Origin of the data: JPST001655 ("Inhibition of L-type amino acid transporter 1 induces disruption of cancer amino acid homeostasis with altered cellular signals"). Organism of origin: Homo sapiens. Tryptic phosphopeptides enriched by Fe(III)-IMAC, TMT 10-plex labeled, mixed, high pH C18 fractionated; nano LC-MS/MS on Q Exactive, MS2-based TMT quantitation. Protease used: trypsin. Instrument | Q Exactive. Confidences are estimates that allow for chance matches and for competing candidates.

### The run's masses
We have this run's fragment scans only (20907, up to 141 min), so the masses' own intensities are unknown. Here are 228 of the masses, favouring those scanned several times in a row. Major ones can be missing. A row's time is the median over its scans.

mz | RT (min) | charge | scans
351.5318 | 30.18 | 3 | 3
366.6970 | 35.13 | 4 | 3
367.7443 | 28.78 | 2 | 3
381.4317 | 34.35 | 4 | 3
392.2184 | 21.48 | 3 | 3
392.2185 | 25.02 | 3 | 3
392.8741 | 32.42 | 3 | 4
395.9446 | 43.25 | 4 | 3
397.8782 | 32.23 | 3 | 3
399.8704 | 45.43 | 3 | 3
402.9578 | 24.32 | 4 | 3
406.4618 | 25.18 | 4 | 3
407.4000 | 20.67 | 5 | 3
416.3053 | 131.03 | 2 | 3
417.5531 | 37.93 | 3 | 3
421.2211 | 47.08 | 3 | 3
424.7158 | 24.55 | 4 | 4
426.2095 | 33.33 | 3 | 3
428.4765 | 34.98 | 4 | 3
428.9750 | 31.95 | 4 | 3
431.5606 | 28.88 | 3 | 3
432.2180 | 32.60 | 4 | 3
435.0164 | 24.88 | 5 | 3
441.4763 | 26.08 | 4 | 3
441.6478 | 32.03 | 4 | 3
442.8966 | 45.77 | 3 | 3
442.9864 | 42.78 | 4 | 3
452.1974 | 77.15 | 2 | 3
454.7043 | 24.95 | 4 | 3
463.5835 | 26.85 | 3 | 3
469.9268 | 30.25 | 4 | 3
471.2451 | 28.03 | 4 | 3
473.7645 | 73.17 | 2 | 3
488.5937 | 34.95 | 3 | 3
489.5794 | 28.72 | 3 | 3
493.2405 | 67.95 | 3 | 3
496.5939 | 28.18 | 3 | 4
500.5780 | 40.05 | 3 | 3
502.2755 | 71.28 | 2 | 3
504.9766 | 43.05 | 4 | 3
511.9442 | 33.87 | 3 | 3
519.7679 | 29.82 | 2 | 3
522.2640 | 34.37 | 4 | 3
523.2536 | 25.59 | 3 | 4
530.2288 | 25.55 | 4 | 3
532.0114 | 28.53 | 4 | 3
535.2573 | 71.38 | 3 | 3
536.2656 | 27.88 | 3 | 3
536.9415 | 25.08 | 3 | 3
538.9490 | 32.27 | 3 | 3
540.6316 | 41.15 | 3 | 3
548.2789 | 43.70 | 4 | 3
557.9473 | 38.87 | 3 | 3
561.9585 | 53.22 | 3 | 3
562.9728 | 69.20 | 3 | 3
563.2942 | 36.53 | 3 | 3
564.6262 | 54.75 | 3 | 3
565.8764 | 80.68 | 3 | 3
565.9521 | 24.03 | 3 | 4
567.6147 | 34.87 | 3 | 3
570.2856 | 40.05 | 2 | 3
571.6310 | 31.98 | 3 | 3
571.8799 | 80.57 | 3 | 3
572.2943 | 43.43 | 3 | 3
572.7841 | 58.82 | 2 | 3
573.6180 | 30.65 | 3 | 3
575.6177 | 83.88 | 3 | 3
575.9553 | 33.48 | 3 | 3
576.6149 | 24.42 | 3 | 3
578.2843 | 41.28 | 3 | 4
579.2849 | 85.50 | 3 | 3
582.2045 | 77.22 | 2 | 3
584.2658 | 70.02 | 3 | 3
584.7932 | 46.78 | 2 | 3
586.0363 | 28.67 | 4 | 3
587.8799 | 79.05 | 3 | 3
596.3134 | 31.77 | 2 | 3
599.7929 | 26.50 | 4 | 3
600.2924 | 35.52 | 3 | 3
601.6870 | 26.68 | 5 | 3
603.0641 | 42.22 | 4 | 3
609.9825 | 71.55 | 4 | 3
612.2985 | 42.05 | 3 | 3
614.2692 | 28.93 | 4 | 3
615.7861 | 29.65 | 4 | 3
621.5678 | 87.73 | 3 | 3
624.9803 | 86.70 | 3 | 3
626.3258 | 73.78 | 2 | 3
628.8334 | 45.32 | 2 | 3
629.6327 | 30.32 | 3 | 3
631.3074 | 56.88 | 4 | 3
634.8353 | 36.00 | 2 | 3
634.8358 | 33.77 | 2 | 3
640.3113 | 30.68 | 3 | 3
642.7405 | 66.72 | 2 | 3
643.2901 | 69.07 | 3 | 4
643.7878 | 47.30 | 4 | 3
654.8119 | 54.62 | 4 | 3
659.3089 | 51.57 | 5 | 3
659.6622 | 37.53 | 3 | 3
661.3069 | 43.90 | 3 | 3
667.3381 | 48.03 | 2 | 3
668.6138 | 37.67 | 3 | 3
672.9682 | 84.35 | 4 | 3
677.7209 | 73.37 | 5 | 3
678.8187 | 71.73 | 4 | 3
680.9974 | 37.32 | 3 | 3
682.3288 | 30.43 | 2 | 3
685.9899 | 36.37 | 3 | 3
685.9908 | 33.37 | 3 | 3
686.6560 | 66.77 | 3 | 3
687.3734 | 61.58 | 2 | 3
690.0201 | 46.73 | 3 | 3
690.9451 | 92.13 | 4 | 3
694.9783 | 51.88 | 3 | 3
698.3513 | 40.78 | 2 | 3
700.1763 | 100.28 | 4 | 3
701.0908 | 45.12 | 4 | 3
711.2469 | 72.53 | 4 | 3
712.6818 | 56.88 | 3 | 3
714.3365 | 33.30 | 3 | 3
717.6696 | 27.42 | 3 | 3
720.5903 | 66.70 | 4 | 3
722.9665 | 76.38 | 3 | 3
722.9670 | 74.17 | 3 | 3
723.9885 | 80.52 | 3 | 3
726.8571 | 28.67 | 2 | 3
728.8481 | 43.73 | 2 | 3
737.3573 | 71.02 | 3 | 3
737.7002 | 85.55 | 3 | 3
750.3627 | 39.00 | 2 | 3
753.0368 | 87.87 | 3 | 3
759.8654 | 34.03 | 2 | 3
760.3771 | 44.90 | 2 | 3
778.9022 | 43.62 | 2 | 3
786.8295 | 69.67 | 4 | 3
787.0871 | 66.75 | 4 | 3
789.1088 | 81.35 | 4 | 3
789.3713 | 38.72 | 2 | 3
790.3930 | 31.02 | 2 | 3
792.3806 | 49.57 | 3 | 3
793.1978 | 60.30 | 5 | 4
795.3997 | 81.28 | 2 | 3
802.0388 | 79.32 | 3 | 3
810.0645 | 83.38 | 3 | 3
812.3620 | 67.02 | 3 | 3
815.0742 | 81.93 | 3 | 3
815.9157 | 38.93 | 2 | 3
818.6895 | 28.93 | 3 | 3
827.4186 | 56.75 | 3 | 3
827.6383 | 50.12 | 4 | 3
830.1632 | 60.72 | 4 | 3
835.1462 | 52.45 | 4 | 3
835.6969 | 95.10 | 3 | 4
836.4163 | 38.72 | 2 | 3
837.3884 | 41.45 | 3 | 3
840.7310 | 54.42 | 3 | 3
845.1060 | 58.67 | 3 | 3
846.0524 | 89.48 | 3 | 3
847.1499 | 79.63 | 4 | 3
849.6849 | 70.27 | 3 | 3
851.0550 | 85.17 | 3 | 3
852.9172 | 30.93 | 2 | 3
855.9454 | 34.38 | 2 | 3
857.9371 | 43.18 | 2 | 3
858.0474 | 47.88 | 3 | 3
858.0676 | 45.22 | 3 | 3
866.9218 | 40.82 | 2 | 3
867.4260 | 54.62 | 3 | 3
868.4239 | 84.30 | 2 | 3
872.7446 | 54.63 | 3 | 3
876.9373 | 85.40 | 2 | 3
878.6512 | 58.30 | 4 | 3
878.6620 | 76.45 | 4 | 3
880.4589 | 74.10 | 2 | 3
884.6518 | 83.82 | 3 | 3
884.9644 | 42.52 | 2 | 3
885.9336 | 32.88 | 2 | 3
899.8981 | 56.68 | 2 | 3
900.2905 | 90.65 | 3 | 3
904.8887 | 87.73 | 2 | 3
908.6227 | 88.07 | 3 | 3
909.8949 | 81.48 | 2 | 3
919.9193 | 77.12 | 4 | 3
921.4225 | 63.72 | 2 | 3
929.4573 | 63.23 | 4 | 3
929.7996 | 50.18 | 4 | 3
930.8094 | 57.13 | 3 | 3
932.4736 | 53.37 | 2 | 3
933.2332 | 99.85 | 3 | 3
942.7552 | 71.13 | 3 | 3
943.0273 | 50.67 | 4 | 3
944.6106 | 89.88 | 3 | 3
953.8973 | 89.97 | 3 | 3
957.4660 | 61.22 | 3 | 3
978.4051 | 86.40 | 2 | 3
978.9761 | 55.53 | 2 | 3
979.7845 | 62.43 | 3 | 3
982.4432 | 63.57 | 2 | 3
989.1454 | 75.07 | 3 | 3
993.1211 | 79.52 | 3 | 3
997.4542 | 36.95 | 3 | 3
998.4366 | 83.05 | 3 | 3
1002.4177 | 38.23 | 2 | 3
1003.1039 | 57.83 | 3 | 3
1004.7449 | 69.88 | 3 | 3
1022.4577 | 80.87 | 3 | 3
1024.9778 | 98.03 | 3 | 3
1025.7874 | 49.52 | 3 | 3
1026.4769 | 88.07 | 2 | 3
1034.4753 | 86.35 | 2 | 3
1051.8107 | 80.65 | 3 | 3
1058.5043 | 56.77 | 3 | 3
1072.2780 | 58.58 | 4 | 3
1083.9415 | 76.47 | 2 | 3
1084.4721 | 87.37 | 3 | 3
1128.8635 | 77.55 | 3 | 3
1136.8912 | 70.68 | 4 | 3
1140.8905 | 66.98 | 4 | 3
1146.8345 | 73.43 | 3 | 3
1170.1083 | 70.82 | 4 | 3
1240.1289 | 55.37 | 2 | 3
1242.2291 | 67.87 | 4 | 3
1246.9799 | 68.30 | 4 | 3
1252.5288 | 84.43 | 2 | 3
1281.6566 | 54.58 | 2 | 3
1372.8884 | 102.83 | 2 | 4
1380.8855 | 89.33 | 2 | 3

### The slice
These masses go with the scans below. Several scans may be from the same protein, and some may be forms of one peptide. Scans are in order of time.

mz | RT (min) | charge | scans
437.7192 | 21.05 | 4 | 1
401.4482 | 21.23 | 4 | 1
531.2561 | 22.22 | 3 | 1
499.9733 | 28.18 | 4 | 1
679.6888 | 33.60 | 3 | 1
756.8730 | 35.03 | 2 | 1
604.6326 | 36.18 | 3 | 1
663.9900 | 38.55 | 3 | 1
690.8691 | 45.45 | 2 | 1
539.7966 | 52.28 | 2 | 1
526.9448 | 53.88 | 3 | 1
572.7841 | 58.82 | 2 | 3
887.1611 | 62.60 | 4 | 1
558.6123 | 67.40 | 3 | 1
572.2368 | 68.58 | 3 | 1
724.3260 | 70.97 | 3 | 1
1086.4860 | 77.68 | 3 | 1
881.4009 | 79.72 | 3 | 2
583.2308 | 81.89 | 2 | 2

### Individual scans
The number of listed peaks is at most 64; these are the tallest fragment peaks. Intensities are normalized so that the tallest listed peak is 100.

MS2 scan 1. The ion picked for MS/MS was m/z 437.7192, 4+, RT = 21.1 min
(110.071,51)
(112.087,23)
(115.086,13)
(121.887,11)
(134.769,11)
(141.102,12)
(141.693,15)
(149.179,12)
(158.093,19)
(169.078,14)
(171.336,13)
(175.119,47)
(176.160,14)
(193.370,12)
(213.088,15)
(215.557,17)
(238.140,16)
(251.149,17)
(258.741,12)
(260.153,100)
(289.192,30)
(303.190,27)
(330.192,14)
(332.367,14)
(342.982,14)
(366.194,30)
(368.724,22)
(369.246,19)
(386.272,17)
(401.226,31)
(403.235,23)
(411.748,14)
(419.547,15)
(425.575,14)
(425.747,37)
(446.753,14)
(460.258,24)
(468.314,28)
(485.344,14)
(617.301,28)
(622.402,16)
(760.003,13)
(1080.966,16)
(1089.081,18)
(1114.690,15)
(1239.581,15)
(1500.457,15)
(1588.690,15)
Sequences that fit:
1. [+229.1629]-RVHNNS[+79.9663]PDTSRR - 99%
From: BUD13 homolog (BUD13, Q9BRD0)
Labelled peaks: immonium H (110.071); immonium R-NH3 (112.087); y1-NH3 (158.093); y1 (175.119); internal PD (213.088); y4-H2O^2 (251.149); y4^2 (260.153); b3-NH3^2 (303.190); y6^2 (366.194); b4^2 (368.724); b1 (386.272); y3-NH3 (401.226); b5^2 (425.747); b6-H3PO4^2 (460.258); b2-NH3 (468.314); b2 (485.344); y5-NH3 (617.301); b3 (622.402)

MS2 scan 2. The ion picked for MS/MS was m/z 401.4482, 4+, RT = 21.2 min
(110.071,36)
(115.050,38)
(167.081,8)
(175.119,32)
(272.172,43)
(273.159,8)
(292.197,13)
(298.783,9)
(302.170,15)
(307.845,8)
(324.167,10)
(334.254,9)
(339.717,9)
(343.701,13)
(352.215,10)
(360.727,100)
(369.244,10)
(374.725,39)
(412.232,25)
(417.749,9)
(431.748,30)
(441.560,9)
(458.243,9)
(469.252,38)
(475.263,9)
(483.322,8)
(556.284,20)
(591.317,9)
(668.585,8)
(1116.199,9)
Sequences that fit:
1. [+229.1629]-RPQHNSSGAS[+79.9663]PR - 99%
From: BUD13 homolog (BUD13, Q9BRD0)
Labelled peaks: immonium H (110.071); y1 (175.119); y2 (272.172); b4^2 (374.725); y4-H3PO4 (412.232); b5^2 (431.748); y5-H3PO4 (469.252); b6^2 (475.263); b2 (483.322); y6-H3PO4 (556.284)

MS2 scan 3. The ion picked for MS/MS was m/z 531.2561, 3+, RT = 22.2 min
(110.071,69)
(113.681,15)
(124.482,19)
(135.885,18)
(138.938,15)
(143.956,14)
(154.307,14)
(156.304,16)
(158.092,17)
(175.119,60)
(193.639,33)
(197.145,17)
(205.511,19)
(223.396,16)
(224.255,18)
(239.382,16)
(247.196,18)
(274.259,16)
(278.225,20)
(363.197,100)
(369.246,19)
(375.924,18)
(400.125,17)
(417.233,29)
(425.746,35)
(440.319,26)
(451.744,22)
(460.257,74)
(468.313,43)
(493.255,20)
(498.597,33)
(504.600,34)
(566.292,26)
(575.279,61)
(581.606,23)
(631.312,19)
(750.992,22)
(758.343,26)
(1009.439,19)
Sequences that fit:
1. [+229.1629]-RVHNNS[+79.9663]PDTSR - 95%
From: BUD13 homolog (BUD13, Q9BRD0)
Labelled peaks: immonium H (110.071); y1-NH3 (158.092); y1 (175.119); b1^2 (193.639); y3 (363.197); b5-NH3^2 (417.233); b5^2 (425.746); b6-H3PO4^2 (460.257); b2-NH3 (468.313); p-H3PO4^3 (498.597); b8-H3PO4^2 (566.292); y5 (575.279); y7-H3PO4 (758.343); y9-H3PO4 (1009.439)

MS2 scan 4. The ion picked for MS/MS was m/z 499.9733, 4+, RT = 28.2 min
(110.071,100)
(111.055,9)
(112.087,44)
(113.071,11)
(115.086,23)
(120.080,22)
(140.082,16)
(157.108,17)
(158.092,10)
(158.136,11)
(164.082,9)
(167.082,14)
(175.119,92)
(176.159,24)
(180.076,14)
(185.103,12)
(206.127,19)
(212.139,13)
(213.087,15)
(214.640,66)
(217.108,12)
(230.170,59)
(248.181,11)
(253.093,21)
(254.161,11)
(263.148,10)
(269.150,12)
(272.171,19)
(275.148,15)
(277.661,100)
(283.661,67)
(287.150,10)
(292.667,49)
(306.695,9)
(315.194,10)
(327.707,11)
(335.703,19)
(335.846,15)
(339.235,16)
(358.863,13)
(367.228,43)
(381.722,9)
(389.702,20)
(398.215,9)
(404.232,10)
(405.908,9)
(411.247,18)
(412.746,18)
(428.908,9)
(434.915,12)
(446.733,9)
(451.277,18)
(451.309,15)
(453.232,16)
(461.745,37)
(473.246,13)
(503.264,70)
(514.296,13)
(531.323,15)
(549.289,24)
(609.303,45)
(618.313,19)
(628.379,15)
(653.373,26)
Sequences that fit:
1. [+229.1629]-HFRHDT[+79.9663]PDSS[+79.9663]PRR - 95%
From: BUD13 homolog (BUD13, Q9BRD0)
Labelled peaks: immonium H (110.071); immonium R-NH3 (112.087); immonium F (120.080); y1-H2O (157.108); y1-NH3 (158.092); y1 (175.119); y3-NH3^2 (206.127); internal PD (213.087); y3^2 (214.640); tag ion (230.170); internal HD (253.093); internal PR (254.161); y5-H3PO4^2 (292.667); b3^2 (335.703); a1 (339.235); b1 (367.228); b4^2 (404.232); y3-NH3 (411.247); b5-NH3^2 (453.232); b5^2 (461.745); b6-H3PO4^2 (503.264); b2 (514.296); b8-H3PO4^2 (609.303); b3-NH3 (653.373)

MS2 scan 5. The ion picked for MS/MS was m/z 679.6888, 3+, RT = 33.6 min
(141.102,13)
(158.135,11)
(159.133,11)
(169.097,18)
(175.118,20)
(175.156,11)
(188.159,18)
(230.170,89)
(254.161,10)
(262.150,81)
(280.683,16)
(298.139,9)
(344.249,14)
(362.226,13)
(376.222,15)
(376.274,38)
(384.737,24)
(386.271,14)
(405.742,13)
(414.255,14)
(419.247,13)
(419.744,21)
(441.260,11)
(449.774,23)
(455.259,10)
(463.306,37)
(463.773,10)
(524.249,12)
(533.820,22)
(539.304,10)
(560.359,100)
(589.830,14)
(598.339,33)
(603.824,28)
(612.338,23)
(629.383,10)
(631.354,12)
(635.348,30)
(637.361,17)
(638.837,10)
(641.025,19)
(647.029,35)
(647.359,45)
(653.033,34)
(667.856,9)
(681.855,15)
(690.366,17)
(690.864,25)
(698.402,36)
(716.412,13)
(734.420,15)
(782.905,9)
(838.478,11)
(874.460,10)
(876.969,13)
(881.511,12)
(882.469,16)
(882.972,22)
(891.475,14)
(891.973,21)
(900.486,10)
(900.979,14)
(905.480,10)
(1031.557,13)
Sequences that fit:
1. [+229.1629]-RRPESAPAESS[+79.9663]PSK[+229.1629] - 95%
From: Son of sevenless homolog 1 (SOS1, Q07889)
Labelled peaks: tag ion (230.170); y3^2 (280.683); internal PAE (298.139); b4-NH3^2 (376.222); y1 (376.274); b4^2 (384.737); b1 (386.271); b5-H2O^2 (419.247); b5-NH3^2 (419.744); b6-NH3^2 (455.259); y2 (463.306); b6^2 (463.773); b8-NH3^2 (539.304); y3 (560.359); b9-NH3^2 (603.824); b9^2 (612.338); y4-H3PO4 (629.383); p-H3PO4^3 (647.029); p-H3PO4^3 isotope (647.359); b11-H3PO4^2 (690.366); b11-H3PO4^2 isotope (690.864); y5-H3PO4 (716.412); b5-NH3 (838.478)

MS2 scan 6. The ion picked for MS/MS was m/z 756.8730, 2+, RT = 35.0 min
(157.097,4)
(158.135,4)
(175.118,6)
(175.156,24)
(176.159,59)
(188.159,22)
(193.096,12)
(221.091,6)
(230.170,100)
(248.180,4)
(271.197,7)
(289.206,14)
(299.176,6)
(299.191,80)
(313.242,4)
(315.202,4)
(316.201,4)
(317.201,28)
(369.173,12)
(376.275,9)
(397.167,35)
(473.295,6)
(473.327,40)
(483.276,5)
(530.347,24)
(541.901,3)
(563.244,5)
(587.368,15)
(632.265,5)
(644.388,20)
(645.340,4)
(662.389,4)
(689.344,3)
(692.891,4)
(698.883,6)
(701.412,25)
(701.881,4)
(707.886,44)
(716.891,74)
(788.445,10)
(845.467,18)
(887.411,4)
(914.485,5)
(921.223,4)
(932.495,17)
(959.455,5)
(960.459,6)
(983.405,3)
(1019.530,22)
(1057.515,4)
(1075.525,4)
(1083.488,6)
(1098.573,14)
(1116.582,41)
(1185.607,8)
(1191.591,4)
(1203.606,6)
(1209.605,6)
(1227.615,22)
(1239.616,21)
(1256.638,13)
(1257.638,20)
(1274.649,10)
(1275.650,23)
Sequences that fit:
1. [+229.1629]-S[+79.9663]PSSGSGGGGPK[+229.1629] - 99%
From: Zinc finger protein 777 (ZNF777, Q9ULD5)
Labelled peaks: tag ion (230.170); a1 (369.173); y1 (376.275); b1 (397.167); y2 (473.327); b3-H3PO4 (483.276); y3 (530.347); b3-H2O (563.244); y4 (587.368); y5 (644.388); y6 (701.412); p-H3PO4^2 (707.886); y7 (788.445); y8 (845.467); y9-H2O (914.485); y9 (932.495); b9 (983.405); y10 (1019.530); y11-H2O (1098.573); y11 (1116.582)

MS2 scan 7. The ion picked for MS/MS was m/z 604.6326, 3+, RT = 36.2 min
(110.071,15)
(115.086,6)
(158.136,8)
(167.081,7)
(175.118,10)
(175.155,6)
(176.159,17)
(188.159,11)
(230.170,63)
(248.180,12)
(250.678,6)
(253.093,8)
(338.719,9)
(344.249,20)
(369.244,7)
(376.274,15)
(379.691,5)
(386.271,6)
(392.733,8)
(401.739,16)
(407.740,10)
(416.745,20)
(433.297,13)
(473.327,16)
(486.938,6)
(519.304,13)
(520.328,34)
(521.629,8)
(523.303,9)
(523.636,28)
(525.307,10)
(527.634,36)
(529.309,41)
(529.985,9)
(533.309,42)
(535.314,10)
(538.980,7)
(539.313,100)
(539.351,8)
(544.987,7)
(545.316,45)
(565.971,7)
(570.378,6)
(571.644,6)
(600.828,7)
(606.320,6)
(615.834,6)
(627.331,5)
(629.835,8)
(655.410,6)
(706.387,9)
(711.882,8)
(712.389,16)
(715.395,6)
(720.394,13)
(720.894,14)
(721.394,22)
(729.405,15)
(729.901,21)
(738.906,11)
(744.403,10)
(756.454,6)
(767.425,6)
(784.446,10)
Sequences that fit:
1. [+229.1629]-RS[+79.9663]ISESS[+79.9663]RSGK[+229.1629] - 35%
2. [+229.1629]-RS[+79.9663]ISES[+79.9663]SRSGK[+229.1629] - 20%
3. [+229.1629]-RSIS[+79.9663]ESS[+79.9663]RSGK[+229.1629] - 15%
4. [+229.1629]-RSIS[+79.9663]ES[+79.9663]SRSGK[+229.1629] - 10%
The doubt is over which residue is modified.
From: Pinin (PNN, Q9H307), if the peptide is right
Labelled peaks, assuming the first: tag ion (230.170); y4^2 (338.719); y1 (376.274); b1 (386.271); b5-H3PO4^2 (392.733); y6-H3PO4^2 (416.745); y2 (433.297); y3 (520.328); b4-H3PO4 (655.410); b5-H3PO4 (784.446)

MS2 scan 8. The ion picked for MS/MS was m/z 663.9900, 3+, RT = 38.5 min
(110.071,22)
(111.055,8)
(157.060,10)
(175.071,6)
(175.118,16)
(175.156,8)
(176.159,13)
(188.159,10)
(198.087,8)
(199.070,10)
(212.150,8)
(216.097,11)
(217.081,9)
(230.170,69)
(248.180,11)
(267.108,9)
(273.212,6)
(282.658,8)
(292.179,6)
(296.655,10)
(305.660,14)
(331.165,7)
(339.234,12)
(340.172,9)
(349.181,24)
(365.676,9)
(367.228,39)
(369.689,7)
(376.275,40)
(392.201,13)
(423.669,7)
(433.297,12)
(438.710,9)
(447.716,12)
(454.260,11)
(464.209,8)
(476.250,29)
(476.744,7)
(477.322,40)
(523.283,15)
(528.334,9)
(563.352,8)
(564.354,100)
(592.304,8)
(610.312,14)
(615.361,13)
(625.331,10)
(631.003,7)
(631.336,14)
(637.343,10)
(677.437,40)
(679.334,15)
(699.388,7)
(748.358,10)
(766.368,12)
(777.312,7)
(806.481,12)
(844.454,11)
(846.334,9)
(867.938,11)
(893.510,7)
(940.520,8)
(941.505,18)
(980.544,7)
Sequences that fit:
1. [+229.1629]-HSS[+79.9663]SSSQSSEISTK[+229.1629] - 60%
2. [+229.1629]-HSSS[+79.9663]SSQSSEISTK[+229.1629] - 35%
The doubt is over which residue is modified.
From: Integrin beta-1-binding protein 1 (ITGB1BP1, O14713)
Labelled peaks, assuming the first: immonium H (110.071); internal SS-H2O (157.060); internal SS (175.071); internal SQ-H2O (198.087); internal SE-H2O (199.070); internal SQ (216.097); internal SE (217.081); tag ion (230.170); b4-H3PO4^2 (305.660); a1 (339.234); b1 (367.228); y1 (376.275); b2 (454.260); y2 (477.322); b3-H3PO4 (523.283); y3 (564.354); b4-H3PO4 (610.312); y4 (677.437); b5-H2O (777.312); y5 (806.481); y6 (893.510); y7 (980.544)

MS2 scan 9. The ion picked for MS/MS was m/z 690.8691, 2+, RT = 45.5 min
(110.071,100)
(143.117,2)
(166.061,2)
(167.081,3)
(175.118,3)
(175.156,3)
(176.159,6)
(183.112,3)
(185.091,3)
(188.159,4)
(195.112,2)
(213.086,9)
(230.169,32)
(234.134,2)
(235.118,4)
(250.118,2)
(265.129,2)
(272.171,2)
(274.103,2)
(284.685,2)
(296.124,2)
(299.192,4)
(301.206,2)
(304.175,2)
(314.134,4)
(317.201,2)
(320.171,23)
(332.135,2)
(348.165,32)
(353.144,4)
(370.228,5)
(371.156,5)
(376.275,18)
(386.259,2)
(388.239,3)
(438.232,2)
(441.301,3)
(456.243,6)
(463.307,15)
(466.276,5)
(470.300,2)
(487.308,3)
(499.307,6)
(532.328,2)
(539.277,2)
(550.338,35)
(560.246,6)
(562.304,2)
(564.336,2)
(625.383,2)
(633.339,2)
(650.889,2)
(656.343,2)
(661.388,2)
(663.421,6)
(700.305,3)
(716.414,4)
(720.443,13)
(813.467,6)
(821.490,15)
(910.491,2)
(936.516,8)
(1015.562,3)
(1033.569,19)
Sequences that fit:
1. [+229.1629]-SS[+79.9663]PHLSSK[+229.1629] - 95%
2. [+229.1629]-S[+79.9663]SPHLSSK[+229.1629] - 5%
The doubt is over which residue is modified.
From: Breakpoint cluster region protein (BCR, P11274)
Labelled peaks, assuming the first: immonium H (110.071); tag ion (230.169); b1 (317.201); y1 (376.275); y2 (463.307); y3-H2O (532.328); y3 (550.338); y4 (663.421); b4-H2O (700.305)

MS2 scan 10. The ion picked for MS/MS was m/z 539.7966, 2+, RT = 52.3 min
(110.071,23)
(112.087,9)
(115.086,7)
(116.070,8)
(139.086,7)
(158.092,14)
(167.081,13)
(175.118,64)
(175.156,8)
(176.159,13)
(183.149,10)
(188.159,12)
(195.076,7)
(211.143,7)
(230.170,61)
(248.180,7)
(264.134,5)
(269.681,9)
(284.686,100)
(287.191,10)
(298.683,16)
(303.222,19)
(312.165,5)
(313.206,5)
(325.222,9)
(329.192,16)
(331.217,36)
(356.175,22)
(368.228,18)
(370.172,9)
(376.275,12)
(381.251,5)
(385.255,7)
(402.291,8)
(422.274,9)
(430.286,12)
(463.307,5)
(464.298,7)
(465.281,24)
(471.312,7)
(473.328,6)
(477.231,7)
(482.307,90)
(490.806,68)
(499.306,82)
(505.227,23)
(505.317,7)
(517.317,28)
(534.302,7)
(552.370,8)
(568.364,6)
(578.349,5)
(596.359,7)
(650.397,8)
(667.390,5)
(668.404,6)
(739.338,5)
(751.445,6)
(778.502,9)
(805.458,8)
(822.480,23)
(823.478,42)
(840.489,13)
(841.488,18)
Sequences that fit:
1. [+229.1629]-TVS[+79.9663]PPIR - 99%
From: LIM domain and actin-binding protein 1 (LIMA1, Q9UHB6)
Labelled peaks: immonium R-NH3 (112.087); y1-NH3 (158.092); y1 (175.118); internal PI-CO (183.149); internal PI (211.143); tag ion (230.170); a1 (303.222); b1 (331.217); y3-NH3 (368.228); y3 (385.255); a2 (402.291); b2 (430.286); y4-H2O (464.298); y4-NH3 (465.281); y4 (482.307); p-H3PO4^2 (490.806); b3-H3PO4 (499.306); b4-H3PO4 (596.359); y6-H3PO4 (650.397)

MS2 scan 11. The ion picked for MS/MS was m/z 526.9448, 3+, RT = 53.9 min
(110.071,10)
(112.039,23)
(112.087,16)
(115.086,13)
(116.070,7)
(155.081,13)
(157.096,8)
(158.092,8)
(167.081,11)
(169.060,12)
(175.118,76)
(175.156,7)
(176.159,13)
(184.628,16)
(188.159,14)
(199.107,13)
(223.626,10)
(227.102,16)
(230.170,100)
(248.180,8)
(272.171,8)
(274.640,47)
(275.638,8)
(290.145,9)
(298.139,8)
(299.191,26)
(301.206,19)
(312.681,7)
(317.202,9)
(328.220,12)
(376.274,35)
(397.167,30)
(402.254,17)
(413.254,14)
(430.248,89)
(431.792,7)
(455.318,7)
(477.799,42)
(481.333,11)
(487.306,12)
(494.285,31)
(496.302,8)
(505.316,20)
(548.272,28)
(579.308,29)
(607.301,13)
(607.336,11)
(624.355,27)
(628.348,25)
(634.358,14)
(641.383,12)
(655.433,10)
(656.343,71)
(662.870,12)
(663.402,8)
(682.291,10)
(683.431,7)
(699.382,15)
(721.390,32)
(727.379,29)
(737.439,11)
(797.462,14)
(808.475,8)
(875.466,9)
Sequences that fit:
1. [+229.1629]-S[+79.9663]PLPGPSEEK[+229.1629] - 99%
From: Chromatin assembly factor 1 subunit B (CHAF1B, Q13112)
Labelled peaks: tag ion (230.170); y1 (376.274); b1 (397.167); y2-H2O (487.306); p-H3PO4^3 (494.285); y2 (505.316); a3 (579.308); b3 (607.301); y3 (634.358); b5-H3PO4 (663.402); y4 (721.390); y6 (875.466)

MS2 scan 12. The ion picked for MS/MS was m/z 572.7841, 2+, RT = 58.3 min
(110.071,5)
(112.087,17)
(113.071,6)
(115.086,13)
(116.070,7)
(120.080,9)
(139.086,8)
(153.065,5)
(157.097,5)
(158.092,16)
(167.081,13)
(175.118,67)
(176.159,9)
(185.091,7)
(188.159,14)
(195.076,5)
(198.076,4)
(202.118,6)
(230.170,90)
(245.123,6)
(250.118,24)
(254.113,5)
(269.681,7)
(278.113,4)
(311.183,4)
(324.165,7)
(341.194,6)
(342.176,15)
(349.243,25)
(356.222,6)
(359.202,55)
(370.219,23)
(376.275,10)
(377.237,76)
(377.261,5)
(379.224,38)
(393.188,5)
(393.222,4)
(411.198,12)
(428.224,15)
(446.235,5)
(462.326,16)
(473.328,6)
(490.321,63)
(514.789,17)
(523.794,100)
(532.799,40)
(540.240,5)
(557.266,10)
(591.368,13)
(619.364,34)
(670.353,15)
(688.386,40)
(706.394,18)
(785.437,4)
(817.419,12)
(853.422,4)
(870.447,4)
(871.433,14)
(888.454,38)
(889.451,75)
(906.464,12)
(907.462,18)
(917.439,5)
Sequences that fit:
1. [+229.1629]-FLES[+79.9663]PSR - 99%
From: YEATS domain-containing protein 2 (YEATS2, Q9ULM3)
Labelled peaks: immonium R-NH3 (112.087); immonium F (120.080); internal PS-CO (157.097); y1-NH3 (158.092); internal PS-H2O (167.081); y1 (175.118); internal PS (185.091); tag ion (230.170); y2-NH3 (245.123); y3-H2O (341.194); y3-NH3 (342.176); a1 (349.243); y3 (359.202); b1 (377.237); y4-H3PO4 (428.224); a2 (462.326); b2 (490.321); p-H3PO4^2 (523.794); y5-H3PO4 (557.266); a3 (591.368); b3 (619.364); y6-H3PO4 (670.353); b4-H3PO4 (688.386); b5-H3PO4 (785.437)

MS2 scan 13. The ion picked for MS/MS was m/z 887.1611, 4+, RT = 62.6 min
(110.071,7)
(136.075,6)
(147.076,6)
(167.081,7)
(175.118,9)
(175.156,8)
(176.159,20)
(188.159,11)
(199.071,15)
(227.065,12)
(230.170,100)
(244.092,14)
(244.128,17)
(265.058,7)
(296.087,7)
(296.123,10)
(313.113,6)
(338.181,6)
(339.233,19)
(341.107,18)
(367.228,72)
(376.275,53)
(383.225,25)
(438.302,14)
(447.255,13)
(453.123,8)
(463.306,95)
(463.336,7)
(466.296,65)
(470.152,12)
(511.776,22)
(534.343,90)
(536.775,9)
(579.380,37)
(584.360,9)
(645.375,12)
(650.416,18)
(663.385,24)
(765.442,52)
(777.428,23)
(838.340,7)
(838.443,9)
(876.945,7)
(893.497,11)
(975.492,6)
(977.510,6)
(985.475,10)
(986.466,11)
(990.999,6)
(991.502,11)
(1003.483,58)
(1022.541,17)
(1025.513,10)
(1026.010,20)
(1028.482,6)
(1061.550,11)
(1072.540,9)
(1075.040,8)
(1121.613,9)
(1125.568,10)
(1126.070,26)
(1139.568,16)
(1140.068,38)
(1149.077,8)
Sequences that fit:
1. [+229.1629]-HVIADQEVMETNRVES[+79.9663]VEPS[+79.9663]ENEASK[+229.1629] - 98%
From: Pinin (PNN, Q9H307)
Labelled peaks: immonium H (110.071); tag ion (230.170); internal DQ (244.092); internal PS[+79.9663] (265.058); a1 (339.233); b1 (367.228); y1 (376.275); b5^2 (383.225); a2 (438.302); b6^2 (447.255); y2 (463.306); b2 (466.296); b7^2 (511.776); y3 (534.343); y8-H3PO4^2 (536.775); b3 (579.380); y4-H2O (645.375); b4 (650.416); y4 (663.385); b5 (765.442); y5 (777.428); b13^2 (876.945); b6 (893.497); y7-H3PO4 (975.492); b15^2 (990.999); b15^2 isotope (991.502); b7 (1022.541); b16-H3PO4^2 (1025.513); b16-H3PO4^2 isotope (1026.010); y8-H3PO4 (1072.540); b17-H3PO4^2 (1075.040); b8 (1121.613); b18-H3PO4^2 (1139.568); b18-H3PO4^2 isotope (1140.068)

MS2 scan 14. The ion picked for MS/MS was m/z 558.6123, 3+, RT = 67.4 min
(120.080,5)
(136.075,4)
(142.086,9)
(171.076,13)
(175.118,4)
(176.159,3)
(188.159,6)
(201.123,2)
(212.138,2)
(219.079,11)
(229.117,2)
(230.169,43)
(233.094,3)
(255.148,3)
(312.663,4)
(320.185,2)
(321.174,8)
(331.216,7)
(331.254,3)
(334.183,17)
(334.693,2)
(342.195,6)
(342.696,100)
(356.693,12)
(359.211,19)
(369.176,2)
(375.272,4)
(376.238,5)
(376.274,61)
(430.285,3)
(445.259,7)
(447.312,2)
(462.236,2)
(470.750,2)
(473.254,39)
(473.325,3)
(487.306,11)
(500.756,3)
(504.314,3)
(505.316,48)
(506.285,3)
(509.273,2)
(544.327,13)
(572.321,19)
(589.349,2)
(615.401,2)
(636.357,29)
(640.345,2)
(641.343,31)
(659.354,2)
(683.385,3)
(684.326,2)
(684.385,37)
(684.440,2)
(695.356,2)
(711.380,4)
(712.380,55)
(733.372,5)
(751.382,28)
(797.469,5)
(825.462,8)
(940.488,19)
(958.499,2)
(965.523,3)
Sequences that fit:
1. [+229.1629]-ENVS[+79.9663]ALDMEK[+229.1629] - 99%
From: Pinin (PNN, Q9H307)
Labelled peaks: internal LD-CO (201.123); internal LD (229.117); tag ion (230.169); a1 (331.216); b1 (359.211); y1 (376.274); a2 (445.259); b2 (473.254); y2-H2O (487.306); y2 (505.316); a3 (544.327); b3 (572.321); y3 (636.357); b4-H3PO4 (641.343); b5-H3PO4 (712.380); y4-H2O (733.372); y4 (751.382); b6-H3PO4 (825.462); b7-H3PO4 (940.488)

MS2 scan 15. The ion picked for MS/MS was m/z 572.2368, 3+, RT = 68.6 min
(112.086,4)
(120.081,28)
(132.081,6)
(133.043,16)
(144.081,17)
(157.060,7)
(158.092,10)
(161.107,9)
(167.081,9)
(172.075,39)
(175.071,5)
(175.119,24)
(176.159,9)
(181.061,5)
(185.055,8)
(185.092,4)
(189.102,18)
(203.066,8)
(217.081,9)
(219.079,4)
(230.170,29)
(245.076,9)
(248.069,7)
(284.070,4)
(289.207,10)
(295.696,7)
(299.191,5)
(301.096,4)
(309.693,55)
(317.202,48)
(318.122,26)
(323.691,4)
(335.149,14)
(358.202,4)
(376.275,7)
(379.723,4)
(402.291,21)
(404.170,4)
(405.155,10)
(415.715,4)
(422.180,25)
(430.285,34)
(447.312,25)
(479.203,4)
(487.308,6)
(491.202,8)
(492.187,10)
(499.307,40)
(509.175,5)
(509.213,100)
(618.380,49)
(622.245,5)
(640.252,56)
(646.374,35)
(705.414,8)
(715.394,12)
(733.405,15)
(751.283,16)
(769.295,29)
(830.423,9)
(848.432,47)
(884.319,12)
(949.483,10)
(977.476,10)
Sequences that fit:
1. [+229.1629]-SLS[+79.9663]FSDEMSSC[+57.0215]R - 98%
From: Protein FAM53B (FAM53B, Q14153)
Labelled peaks: immonium R-NH3 (112.086); immonium F (120.081); immonium C(cam) (133.043); internal SS-H2O (157.060); y1-NH3 (158.092); internal SS (175.071); y1 (175.119); internal SD-H2O (185.055); internal SD (203.066); internal DE-CO (217.081); internal MS (219.079); tag ion (230.170); internal DE (245.076); internal SC[+57.0215] (248.069); a1 (289.207); b1 (317.202); y2-NH3 (318.122); y2 (335.149); a2 (402.291); y3-H2O (404.170); y3-NH3 (405.155); y3 (422.180); b2 (430.285); y4-H2O (491.202); y4-NH3 (492.187); b3-H3PO4 (499.307); y4 (509.213); y5-H2O (622.245); y5 (640.252); b4-H3PO4 (646.374); b5-H3PO4 (733.405); y6-H2O (751.283); y6 (769.295); b6-H3PO4 (848.432); y7 (884.319); b7-H3PO4 (977.476)

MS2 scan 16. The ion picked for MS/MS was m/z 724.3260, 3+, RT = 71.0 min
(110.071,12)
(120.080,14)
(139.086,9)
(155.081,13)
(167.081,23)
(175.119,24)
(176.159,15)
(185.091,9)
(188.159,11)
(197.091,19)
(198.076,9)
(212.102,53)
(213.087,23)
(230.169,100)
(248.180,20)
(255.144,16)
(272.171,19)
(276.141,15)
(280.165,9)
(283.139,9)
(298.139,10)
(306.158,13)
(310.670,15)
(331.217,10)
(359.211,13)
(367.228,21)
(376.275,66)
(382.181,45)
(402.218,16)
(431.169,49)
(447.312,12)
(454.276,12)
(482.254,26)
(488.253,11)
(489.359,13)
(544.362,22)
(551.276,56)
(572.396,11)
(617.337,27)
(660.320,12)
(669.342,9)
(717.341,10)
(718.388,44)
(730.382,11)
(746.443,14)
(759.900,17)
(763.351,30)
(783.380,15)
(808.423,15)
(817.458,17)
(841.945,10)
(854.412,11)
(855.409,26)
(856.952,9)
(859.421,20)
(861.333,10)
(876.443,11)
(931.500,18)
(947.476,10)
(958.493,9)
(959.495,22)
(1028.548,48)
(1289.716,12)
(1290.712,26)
Sequences that fit:
1. [+229.1629]-HDS[+79.9663]PDLAPNVTYS[+79.9663]LPR - 90%
From: BUD13 homolog (BUD13, Q9BRD0)
Labelled peaks: immonium H (110.071); y1 (175.119); tag ion (230.169); y2-NH3 (255.144); y2 (272.171); b3-H3PO4^2 (276.141); internal APN (283.139); b1 (367.228); b5-H3PO4^2 (382.181); b5^2 (431.169); y4-H3PO4 (454.276); b2 (482.254); b3-H3PO4 (551.276); y5-H3PO4 (617.337); y6-H3PO4 (718.388); b5-H3PO4 (763.351); y7-H3PO4 (817.458); b5 (861.333); b6-H3PO4 (876.443); y8-H3PO4 (931.500); b7-H3PO4 (947.476); y9-H3PO4 (1028.548)

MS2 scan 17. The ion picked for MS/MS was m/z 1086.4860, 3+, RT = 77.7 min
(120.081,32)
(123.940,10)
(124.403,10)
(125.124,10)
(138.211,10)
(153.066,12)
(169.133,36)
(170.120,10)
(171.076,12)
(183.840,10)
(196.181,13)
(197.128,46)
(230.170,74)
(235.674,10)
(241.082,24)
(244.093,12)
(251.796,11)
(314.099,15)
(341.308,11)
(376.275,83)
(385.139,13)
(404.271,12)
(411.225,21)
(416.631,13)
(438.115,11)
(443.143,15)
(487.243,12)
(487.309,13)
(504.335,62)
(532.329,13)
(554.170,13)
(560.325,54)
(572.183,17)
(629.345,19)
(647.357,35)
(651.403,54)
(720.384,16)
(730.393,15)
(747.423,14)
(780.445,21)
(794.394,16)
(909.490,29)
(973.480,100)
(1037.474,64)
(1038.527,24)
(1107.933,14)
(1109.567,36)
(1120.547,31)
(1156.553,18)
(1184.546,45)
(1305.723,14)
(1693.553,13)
Sequences that fit:
1. [+229.1629]-TTQSM[+15.9949]QDFPVVDS[+79.9663]EEEAEEEFQK[+229.1629] - 99%
From: Tuftelin-interacting protein 11 (TFIP11, Q9UBB9)
Labelled peaks: immonium F (120.081); internal PV-CO (169.133); internal PV (197.128); tag ion (230.170); internal QD (244.093); y1 (376.275); a2 (404.271); internal PVVD (411.225); y2-NH3 (487.309); y2 (504.335); a3 (532.329); b3 (560.325); b4-H2O (629.345); b4 (647.357); y3 (651.403); b5-CH4SO (730.393); y4 (780.445); b5 (794.394); y5 (909.490); b7-CH4SO (973.480); b7 (1037.474); y6 (1038.527); y7 (1109.567); b8-CH4SO (1120.547); a8 (1156.553); b8 (1184.546)

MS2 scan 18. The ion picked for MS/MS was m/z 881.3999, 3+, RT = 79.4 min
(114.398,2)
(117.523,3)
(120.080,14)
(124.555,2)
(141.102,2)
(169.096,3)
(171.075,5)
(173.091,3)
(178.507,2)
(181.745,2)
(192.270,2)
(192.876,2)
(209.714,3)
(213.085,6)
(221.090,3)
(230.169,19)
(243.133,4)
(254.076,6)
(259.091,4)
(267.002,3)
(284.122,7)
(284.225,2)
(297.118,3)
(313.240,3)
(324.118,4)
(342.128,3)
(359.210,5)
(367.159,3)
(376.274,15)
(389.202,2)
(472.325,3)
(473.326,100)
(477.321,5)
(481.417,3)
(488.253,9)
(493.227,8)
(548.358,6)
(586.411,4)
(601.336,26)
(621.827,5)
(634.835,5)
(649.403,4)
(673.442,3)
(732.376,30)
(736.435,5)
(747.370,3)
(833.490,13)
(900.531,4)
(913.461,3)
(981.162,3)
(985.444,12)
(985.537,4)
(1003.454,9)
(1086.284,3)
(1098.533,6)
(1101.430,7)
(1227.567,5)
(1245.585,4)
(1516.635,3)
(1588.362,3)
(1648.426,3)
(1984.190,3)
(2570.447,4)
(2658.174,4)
Sequences that fit:
1. [+229.1629]-EELMS[+79.9663]SDLEETAGS[+79.9663]TSIPK[+229.1629] - 35%
2. [+229.1629]-EELMSS[+79.9663]DLEETAGS[+79.9663]TSIPK[+229.1629] - 30%
3. [+229.1629]-EELMS[+79.9663]SDLEETAGST[+79.9663]SIPK[+229.1629] - 15%
4. [+229.1629]-EELMSS[+79.9663]DLEETAGST[+79.9663]SIPK[+229.1629] - 15%
The doubt is over which residue is modified.
From: Nucleolar protein 56 (NOP56, O00567)
Labelled peaks, assuming the first: internal TA (173.091); tag ion (230.169); internal EL (243.133); internal EE (259.091); b1 (359.210); y1 (376.274); y2 (473.326); b2 (488.253); y3 (586.411); b3 (601.336); y4 (673.442); b4 (732.376); y7-H3PO4 (900.531); b7-H3PO4 (1003.454); b7 (1101.430); b9-H3PO4 (1245.585)

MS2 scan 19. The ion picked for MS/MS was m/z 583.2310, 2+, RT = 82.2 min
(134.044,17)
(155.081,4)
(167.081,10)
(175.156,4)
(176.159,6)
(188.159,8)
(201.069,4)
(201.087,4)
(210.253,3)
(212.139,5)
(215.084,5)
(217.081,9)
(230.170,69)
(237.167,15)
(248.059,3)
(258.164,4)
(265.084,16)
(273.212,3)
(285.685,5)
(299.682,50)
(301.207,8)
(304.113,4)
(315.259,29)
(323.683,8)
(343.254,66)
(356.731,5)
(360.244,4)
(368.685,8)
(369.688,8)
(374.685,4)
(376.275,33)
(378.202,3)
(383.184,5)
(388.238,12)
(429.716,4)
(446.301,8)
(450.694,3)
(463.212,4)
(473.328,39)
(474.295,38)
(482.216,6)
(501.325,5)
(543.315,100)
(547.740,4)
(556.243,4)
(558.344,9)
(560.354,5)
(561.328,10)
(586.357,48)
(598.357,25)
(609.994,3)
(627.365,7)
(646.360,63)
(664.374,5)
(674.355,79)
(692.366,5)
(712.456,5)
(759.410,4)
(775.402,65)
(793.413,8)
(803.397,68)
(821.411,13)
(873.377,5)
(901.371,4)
Sequences that fit:
1. [+229.1629]-LMS[+79.9663]MEMD - 99%
From: Prostaglandin F2 receptor negative regulator (PTGFRN, Q9P2B2)
Labelled peaks: y1 (134.044); tag ion (230.170); y2 (265.084); a1 (315.259); b1 (343.254); a2 (446.301); b2 (474.295); b3-H3PO4 (543.315); b4-H3PO4 (674.355); b5-H3PO4 (803.397); a5 (873.377); b5 (901.371)

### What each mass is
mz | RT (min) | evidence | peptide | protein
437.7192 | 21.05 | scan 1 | [+229.1629]-RVHNNS[+79.9663]PDTSRR | BUD13
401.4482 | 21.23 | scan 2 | [+229.1629]-RPQHNSSGAS[+79.9663]PR | BUD13
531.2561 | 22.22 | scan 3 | [+229.1629]-RVHNNS[+79.9663]PDTSR | BUD13
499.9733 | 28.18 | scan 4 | [+229.1629]-HFRHDT[+79.9663]PDSS[+79.9663]PRR | BUD13
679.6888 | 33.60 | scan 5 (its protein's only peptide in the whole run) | [+229.1629]-RRPESAPAESS[+79.9663]PSK[+229.1629] | SOS1 (rests on one peptide)
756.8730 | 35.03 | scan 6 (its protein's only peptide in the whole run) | [+229.1629]-S[+79.9663]PSSGSGGGGPK[+229.1629] | ZNF777 (rests on one peptide)
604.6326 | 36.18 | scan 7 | [+229.1629]-RS[+79.9663]ISESS[+79.9663]RSGK[+229.1629] (only a guess) | PNN, if the peptide is right
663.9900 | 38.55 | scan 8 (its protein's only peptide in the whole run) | [+229.1629]-HSS[+79.9663]SSSQSSEISTK[+229.1629] (site uncertain) | ITGB1BP1 (rests on one peptide)
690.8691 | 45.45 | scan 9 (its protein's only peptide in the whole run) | [+229.1629]-SS[+79.9663]PHLSSK[+229.1629] (site uncertain) | BCR (rests on one peptide)
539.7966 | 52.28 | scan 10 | [+229.1629]-TVS[+79.9663]PPIR | LIMA1
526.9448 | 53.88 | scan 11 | [+229.1629]-S[+79.9663]PLPGPSEEK[+229.1629] | CHAF1B
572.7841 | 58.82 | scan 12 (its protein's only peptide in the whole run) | [+229.1629]-FLES[+79.9663]PSR | YEATS2 (rests on one peptide)
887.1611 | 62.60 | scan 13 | [+229.1629]-HVIADQEVMETNRVES[+79.9663]VEPS[+79.9663]ENEASK[+229.1629] | PNN
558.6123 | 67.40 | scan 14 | [+229.1629]-ENVS[+79.9663]ALDMEK[+229.1629] | PNN
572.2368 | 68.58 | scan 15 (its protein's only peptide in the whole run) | [+229.1629]-SLS[+79.9663]FSDEMSSC[+57.0215]R | FAM53B (rests on one peptide)
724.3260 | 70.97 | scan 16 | [+229.1629]-HDS[+79.9663]PDLAPNVTYS[+79.9663]LPR | BUD13
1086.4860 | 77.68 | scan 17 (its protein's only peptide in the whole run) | [+229.1629]-TTQSM[+15.9949]QDFPVVDS[+79.9663]EEEAEEEFQK[+229.1629] | TFIP11 (rests on one peptide)
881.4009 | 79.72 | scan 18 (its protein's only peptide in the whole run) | [+229.1629]-EELMS[+79.9663]SDLEETAGS[+79.9663]TSIPK[+229.1629] (site uncertain) | NOP56 (rests on one peptide)
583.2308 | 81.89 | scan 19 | [+229.1629]-LMS[+79.9663]MEMD | PTGFRN

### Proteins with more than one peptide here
- Scans 1, 2, 3, 4 and 16: 5 peptides of BUD13 homolog (BUD13, Q9BRD0). These scans cover residues 118-130, 205-216, 243-254 and 269-284 of its 619 residues.
- Scans 13 and 14: 2 peptides of Pinin (PNN, Q9H307). These scans cover residues 398-423 and 447-456 of its 717 residues. Scan 7 may belong here too.